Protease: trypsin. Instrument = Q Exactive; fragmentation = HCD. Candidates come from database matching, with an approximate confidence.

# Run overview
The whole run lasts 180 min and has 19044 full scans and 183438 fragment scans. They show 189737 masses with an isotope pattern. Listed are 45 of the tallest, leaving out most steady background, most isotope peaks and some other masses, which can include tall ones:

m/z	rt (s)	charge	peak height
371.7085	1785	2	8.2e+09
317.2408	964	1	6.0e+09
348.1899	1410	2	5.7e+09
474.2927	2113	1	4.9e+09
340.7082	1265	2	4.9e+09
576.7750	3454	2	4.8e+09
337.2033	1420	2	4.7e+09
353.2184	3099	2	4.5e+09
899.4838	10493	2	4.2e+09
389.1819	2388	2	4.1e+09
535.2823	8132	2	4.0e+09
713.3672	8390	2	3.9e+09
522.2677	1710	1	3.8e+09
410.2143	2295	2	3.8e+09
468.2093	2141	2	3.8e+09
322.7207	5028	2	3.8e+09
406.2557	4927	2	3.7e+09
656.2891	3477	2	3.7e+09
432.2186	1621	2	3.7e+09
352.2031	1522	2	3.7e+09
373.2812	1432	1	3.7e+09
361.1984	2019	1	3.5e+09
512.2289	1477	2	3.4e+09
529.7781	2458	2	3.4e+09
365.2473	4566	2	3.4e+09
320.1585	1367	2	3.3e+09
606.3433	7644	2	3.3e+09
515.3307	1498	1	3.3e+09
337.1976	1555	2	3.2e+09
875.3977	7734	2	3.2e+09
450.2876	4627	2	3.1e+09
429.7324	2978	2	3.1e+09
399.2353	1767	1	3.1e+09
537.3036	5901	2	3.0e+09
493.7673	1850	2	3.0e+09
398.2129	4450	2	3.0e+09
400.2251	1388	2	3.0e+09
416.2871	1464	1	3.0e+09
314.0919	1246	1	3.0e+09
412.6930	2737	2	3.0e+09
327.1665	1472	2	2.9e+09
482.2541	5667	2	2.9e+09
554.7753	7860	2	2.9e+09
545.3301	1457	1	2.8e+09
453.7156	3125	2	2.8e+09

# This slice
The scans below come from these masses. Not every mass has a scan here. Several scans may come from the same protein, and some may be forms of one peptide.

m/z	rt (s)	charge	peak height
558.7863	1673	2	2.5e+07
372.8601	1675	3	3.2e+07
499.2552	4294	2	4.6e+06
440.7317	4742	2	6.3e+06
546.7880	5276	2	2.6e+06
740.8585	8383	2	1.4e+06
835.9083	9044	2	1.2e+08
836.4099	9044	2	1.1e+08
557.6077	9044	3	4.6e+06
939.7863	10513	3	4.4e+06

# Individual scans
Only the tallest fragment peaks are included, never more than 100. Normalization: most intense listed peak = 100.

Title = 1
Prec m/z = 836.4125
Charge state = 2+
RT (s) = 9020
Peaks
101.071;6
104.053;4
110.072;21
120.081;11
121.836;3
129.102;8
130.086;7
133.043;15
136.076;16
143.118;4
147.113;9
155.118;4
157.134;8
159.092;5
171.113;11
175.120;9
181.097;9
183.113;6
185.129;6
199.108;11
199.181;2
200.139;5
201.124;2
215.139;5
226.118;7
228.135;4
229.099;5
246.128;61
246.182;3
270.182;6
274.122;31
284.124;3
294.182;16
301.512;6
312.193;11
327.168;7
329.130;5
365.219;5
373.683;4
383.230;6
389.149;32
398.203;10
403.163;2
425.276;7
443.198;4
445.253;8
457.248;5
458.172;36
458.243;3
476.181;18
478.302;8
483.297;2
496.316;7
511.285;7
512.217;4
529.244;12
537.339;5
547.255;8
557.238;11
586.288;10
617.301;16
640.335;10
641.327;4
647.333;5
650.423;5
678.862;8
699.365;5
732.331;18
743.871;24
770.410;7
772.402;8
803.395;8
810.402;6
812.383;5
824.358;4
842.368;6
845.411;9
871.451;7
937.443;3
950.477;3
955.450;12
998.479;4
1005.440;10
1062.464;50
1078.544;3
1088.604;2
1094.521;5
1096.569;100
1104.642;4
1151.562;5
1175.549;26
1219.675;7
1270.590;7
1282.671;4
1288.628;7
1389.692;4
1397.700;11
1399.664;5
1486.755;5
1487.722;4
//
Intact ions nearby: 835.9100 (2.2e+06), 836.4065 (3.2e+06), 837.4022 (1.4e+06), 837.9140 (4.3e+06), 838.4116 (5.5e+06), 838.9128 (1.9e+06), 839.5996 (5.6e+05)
Annotation:
101.07  imm Q
120.08  imm F
129.10  y1-H2O
130.09  y1-NH3
133.04  a1
136.08  imm Y
147.11  y1
157.13  AI-CO internal
185.13  AI internal
226.12  PQ internal
246.13  a2
274.12  b2
294.18  y2
327.17  PQT internal
389.15  b3
398.20  PQTA internal
457.25  y3
458.17  b4-H2O
476.18  b4
511.29  PQTAI internal
557.24  b5-H2O
586.29  y4
640.34  PQTAIE internal
699.37  y5
770.41  y6
871.45  y7
1096.57  y9
1282.67  y11
1397.70  y12
Putative peptide: C[Carbamidomethyl]LDSVPQTAIEYFK with an M+1 precursor [0.99]
From: RNA helicase (DDX21, A0A8V0ZUQ0)

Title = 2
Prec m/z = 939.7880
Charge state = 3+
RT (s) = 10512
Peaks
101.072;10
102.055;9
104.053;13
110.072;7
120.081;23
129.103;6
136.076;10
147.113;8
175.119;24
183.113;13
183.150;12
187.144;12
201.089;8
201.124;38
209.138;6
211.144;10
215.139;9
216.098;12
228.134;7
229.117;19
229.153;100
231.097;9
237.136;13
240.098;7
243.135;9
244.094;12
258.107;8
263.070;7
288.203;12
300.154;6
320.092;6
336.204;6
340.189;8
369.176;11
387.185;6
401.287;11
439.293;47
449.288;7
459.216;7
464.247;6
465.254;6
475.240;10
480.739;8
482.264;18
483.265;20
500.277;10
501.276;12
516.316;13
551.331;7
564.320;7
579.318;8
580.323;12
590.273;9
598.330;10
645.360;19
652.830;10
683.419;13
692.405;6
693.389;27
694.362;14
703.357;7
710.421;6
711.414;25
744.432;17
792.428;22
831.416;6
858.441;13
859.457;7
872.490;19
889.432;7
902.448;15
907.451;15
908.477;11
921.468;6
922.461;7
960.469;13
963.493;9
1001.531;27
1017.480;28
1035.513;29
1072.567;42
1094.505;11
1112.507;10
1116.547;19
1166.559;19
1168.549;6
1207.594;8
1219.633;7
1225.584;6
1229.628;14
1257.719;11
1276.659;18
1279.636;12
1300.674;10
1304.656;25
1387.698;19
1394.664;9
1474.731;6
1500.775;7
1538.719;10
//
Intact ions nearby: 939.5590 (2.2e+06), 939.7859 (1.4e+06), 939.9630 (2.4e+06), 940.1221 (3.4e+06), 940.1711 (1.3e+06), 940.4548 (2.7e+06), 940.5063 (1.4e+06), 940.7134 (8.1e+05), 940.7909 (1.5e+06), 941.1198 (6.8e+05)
Annotation:
101.07  imm Q
102.06  imm E
104.05  imm M
110.07  imm H
120.08  imm F
175.12  y1
209.14  a2
237.14  b2
288.20  y2
320.09  DM[Oxidation]G internal
336.20  b3
401.29  y3
449.29  b4
516.32  y4
564.32  b5
645.36  y5
744.43  y6
792.43  b7
872.49  y7
907.45  b8
1001.53  y8
1035.51  b9
1072.57  y9
1166.56  b10
1219.63  y10
1276.66  y11
1279.64  b11
1394.66  b12
1474.73  y13-CH4SO
1538.72  y13
Putative peptide: HVVLDEVDQMLDM[Oxidation]GFAEQVEDILR [0.99]
From: RNA helicase (DDX21, A0A8V0ZUQ0)

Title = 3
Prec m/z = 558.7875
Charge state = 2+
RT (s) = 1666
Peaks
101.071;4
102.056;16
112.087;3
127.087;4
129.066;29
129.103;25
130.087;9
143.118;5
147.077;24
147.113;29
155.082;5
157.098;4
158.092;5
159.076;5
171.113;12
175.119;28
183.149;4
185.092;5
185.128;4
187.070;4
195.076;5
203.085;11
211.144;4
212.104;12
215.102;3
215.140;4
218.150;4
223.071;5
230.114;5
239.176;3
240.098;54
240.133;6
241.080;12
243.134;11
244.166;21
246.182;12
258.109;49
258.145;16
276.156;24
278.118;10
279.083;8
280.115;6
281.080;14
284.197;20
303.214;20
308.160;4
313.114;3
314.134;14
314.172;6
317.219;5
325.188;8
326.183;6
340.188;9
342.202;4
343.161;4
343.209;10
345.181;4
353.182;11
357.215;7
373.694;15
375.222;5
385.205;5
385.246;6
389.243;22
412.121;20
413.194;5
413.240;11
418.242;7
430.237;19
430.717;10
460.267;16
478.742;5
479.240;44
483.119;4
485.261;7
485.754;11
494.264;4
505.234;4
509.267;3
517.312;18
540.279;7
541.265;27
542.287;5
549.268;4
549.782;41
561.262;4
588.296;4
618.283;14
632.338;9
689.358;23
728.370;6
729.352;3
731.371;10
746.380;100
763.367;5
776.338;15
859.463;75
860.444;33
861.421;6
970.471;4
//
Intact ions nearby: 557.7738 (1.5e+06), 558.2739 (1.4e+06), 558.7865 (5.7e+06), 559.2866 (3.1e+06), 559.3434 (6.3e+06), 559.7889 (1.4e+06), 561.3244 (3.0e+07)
Annotation:
101.07  imm Q
102.06  a1
112.09  imm R-NH3
129.10  y1-H2O
130.09  y1-NH3
143.12  LG-CO internal
147.11  y1
171.11  LG internal
215.10  DV internal
230.11  a2
240.10  b2-H2O
241.08  b2-NH3
258.11  b2
303.21  y2
308.16  y5-NH3²⁺
343.16  LGGD internal
345.18  y6²⁺
353.18  b3-H2O
373.69  y7²⁺
418.24  y3
430.24  y8²⁺
485.26  y9-H2O²⁺
485.75  y9-NH3²⁺
494.26  y9²⁺
517.31  y4
549.78  precursor-H2O²⁺
632.34  y5
689.36  y6
728.37  y7-H2O
729.35  y7-NH3
746.38  y7
859.46  y8
970.47  b9
Putative peptide: EQLGGDVDRK [0.99]
From: RNA helicase (DDX21, A0A8V0ZUQ0)

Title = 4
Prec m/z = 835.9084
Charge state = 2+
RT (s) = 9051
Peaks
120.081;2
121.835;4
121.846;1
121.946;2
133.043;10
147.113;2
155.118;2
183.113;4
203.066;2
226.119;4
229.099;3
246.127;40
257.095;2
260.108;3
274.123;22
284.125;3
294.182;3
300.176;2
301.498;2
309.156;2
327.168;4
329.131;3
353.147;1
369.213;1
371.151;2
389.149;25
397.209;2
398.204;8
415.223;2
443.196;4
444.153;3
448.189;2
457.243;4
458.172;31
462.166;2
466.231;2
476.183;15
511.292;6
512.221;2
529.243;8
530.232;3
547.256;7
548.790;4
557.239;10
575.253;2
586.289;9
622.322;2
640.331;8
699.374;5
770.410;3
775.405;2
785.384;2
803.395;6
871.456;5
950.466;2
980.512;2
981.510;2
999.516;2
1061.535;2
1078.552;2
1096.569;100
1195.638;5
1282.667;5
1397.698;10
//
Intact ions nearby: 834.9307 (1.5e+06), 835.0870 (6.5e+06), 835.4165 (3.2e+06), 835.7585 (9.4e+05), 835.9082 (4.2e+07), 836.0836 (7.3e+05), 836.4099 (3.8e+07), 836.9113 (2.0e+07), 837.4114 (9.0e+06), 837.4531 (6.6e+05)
Annotation:
120.08  imm F
133.04  a1
147.11  y1
203.07  DS internal
226.12  PQ internal
246.13  a2
274.12  b2
294.18  y2
309.16  PQT-H2O internal
327.17  PQT internal
389.15  b3
398.20  PQTA internal
415.22  LDSV internal
448.19  a4
457.24  y3
458.17  b4-H2O
476.18  b4
511.29  PQTAI internal
547.26  a5
548.79  y9²⁺
557.24  b5-H2O
575.25  b5
586.29  y4
640.33  PQTAIE internal
699.37  y5
770.41  y6
871.46  y7
981.51  y8-H2O
999.52  y8
1078.55  y9-H2O
1096.57  y9
1195.64  y10
1282.67  y11
1397.70  y12
Putative peptide: C[Carbamidomethyl]LDSVPQTAIEYFK [0.99]
From: RNA helicase (DDX21, A0A8V0ZUQ0)

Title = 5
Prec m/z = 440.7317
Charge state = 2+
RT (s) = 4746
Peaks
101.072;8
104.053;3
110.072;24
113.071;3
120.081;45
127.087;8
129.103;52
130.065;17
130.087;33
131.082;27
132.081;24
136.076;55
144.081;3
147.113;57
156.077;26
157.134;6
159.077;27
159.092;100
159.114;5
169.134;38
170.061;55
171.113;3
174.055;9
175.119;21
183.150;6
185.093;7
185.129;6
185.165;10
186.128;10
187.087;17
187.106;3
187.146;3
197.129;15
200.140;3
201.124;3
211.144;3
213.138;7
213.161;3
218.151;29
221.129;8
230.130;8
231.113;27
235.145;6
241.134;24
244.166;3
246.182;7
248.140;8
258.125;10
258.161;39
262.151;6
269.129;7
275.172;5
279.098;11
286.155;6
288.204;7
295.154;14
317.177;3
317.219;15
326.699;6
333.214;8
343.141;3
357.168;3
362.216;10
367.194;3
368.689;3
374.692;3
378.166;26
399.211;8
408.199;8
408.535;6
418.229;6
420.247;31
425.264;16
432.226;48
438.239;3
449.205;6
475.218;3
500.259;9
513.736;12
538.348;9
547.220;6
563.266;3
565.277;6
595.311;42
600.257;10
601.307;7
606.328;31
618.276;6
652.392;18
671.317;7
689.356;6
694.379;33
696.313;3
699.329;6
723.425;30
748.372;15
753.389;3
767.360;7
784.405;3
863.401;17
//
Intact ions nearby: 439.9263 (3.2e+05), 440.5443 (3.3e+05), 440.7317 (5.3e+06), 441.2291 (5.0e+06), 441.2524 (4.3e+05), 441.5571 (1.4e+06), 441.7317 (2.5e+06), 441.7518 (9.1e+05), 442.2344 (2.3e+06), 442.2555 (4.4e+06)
Annotation:
129.10  y1-H2O
130.09  y1-NH3
136.08  imm Y
147.11  y1
159.09  imm W
200.14  y2-H2O
201.12  y2-NH3
218.15  y2
258.16  a2
286.16  b2
317.22  y3
378.17  VYD internal
449.21  YDVA internal
595.31  y5
694.38  y6
Putative peptide: WVYDVAK [0.80]
From: RNA helicase (DDX21, A0A8V0ZUQ0), if the peptide is right
Likely also present: VPVYDFTTHSR/3 at m/z 441.22, with y1 175.12, b2 197.13, y2 262.15, y3 399.21, y4 500.26, y5 601.31, y6 748.37, y7 863.40

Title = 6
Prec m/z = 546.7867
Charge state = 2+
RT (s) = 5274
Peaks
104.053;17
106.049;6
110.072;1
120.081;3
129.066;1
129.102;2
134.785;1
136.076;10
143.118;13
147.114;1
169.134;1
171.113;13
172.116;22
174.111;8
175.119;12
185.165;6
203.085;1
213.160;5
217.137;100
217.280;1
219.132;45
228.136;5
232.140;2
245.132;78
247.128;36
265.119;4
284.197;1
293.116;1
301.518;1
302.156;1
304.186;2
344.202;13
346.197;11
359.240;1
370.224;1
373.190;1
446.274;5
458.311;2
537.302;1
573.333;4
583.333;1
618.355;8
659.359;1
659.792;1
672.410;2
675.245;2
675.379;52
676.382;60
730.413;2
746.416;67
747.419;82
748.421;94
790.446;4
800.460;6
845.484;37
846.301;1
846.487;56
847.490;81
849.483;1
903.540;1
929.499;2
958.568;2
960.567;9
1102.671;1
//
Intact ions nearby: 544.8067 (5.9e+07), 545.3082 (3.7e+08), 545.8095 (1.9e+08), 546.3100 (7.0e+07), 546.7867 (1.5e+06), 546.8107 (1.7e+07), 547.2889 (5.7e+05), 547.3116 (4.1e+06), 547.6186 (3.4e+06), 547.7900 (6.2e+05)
Annotation:
136.08  imm Y
175.12  y1
232.14  y2
265.12  a2
293.12  b2
458.31  y4
573.33  y5
672.41  y6
800.46  y7
929.50  y8
Putative peptide: YEQVDLIGR [0.85]
From: RNA helicase (DDX21, A0A8V0ZUQ0)

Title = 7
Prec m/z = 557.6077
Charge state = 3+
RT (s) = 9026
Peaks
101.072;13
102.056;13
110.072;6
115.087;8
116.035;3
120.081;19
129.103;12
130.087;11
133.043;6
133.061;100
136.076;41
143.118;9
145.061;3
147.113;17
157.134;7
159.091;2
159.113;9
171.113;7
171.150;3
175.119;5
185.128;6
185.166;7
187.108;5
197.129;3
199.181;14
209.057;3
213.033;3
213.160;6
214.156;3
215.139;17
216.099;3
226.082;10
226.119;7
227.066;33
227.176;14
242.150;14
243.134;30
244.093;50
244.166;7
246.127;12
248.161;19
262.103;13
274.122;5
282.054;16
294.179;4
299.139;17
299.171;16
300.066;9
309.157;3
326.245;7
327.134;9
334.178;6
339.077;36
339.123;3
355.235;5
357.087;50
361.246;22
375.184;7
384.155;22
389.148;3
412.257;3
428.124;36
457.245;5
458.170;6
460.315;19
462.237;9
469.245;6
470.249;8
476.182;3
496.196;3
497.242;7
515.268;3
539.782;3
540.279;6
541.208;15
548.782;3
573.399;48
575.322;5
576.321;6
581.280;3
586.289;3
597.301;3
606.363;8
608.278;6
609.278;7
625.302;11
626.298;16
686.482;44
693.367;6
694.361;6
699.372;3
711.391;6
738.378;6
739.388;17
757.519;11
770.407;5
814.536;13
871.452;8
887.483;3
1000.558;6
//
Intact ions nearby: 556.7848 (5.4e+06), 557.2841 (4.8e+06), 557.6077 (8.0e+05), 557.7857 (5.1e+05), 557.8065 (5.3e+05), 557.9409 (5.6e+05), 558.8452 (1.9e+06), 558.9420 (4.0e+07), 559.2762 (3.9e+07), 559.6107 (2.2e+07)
The same neutral mass as scan 4, in a different charge state and at about the same time. The peaks in common include scan 4's y1, y2, y3, y4, y5, y6, y7 and y9²⁺.
Annotation:
101.07  imm Q
102.06  imm E
120.08  imm F
129.10  y1-H2O
130.09  y1-NH3
133.04  a1
136.08  imm Y
147.11  y1
246.13  a2
274.12  b2
294.18  y2
389.15  b3
457.25  y3
458.17  b4-H2O
476.18  b4
539.78  y9-H2O²⁺
540.28  y9-NH3²⁺
548.78  y9²⁺
586.29  y4
699.37  y5
770.41  y6
871.45  y7
Putative peptide: C[Carbamidomethyl]LDSVPQTAIEYFK [0.90]
From: RNA helicase (DDX21, A0A8V0ZUQ0)

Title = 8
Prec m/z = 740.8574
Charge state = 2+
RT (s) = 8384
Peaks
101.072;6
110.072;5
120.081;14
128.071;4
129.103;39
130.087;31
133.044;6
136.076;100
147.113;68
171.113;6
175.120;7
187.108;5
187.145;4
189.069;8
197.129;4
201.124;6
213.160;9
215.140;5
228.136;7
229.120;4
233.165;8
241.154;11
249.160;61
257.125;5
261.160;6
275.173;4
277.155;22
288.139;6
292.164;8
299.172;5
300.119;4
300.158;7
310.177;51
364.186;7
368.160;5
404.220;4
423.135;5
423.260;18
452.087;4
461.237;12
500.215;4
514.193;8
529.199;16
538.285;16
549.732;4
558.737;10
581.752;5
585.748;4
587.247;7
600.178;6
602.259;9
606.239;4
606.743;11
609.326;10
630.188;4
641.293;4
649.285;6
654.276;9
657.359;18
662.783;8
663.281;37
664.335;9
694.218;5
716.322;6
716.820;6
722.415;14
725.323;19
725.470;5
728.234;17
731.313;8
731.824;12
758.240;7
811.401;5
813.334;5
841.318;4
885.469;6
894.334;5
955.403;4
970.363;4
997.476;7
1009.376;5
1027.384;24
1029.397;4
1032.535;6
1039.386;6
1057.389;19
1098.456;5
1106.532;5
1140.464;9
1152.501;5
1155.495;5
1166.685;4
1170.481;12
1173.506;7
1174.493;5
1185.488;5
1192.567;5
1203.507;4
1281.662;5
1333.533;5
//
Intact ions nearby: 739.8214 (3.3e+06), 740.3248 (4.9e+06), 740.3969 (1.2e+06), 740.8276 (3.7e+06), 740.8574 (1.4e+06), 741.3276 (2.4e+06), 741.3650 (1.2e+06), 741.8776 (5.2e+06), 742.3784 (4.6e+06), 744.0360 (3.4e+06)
Annotation:
101.07  imm Q
120.08  imm F
129.10  y1-H2O
130.09  y1-NH3
133.04  imm C(cam)
147.11  y1
189.07  b2
275.17  y2
288.14  b3
461.24  y4
657.36  y6
885.47  y8
1032.54  y9
1192.57  y10
Putative peptide: MGVC[Carbamidomethyl]FDIPVADQK with an M+1 precursor [0.99]
From: RNA helicase (DDX21, A0A8V0ZUQ0)

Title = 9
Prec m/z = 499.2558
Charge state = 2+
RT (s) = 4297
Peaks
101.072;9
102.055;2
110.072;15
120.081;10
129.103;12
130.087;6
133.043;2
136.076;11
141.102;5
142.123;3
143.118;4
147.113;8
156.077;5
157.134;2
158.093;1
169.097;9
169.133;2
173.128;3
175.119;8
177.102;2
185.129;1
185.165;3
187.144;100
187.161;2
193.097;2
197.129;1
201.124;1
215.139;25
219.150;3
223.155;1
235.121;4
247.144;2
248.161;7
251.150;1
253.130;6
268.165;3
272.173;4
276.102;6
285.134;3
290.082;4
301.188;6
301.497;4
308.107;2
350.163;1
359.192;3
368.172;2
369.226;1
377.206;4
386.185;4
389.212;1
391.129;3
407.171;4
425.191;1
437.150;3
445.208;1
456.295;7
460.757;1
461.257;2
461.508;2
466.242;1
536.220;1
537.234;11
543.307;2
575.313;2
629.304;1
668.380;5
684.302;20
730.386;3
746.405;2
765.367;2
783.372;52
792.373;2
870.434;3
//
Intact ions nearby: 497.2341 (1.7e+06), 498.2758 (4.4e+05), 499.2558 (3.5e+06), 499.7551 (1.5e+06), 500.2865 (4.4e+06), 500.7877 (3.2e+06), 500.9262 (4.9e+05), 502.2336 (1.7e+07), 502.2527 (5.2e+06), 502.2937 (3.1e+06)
Annotation:
102.06  imm E
120.08  imm F
129.10  y1-H2O
130.09  y1-NH3
133.04  imm C(cam)
147.11  y1
187.14  a2
197.13  b2-H2O
215.14  b2
219.15  VF-CO internal
247.14  VF internal
248.16  y2
290.08  C[Carbamidomethyl]E internal
308.11  FC[Carbamidomethyl] internal
359.19  y3-H2O
377.21  y3
391.13  C[Carbamidomethyl]ET internal
437.15  FC[Carbamidomethyl]E internal
536.22  VFC[Carbamidomethyl]E internal
537.23  y4
684.30  y5
765.37  y6-H2O
783.37  y6
Putative peptide: TIVFC[Carbamidomethyl]ETK [0.99]
From: RNA helicase (DDX21, A0A8V0ZUQ0)

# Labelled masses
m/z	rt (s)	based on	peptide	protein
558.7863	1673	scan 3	EQLGGDVDRK	DDX21
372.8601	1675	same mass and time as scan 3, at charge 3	EQLGGDVDRK	DDX21
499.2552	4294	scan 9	TIVFC[Carbamidomethyl]ETK	DDX21
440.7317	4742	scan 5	WVYDVAK (uncertain)	DDX21, if the peptide is right
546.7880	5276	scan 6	YEQVDLIGR	DDX21
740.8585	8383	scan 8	MGVC[Carbamidomethyl]FDIPVADQK with an M+1 precursor	DDX21
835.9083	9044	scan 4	C[Carbamidomethyl]LDSVPQTAIEYFK	DDX21
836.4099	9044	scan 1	C[Carbamidomethyl]LDSVPQTAIEYFK with an M+1 precursor	DDX21
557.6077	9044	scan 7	C[Carbamidomethyl]LDSVPQTAIEYFK	DDX21
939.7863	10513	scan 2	HVVLDEVDQMLDM[Oxidation]GFAEQVEDILR	DDX21

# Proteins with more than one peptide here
- Scans 1, 2, 3, 4, 6, 7, 8 and 9: 6 peptides of RNA helicase (DDX21, A0A8V0ZUQ0). These scans cover residues 281-304, 340-348, 387-394, 528-541, 605-614 and 625-637 of its 712 residues. Scan 5 may belong here too.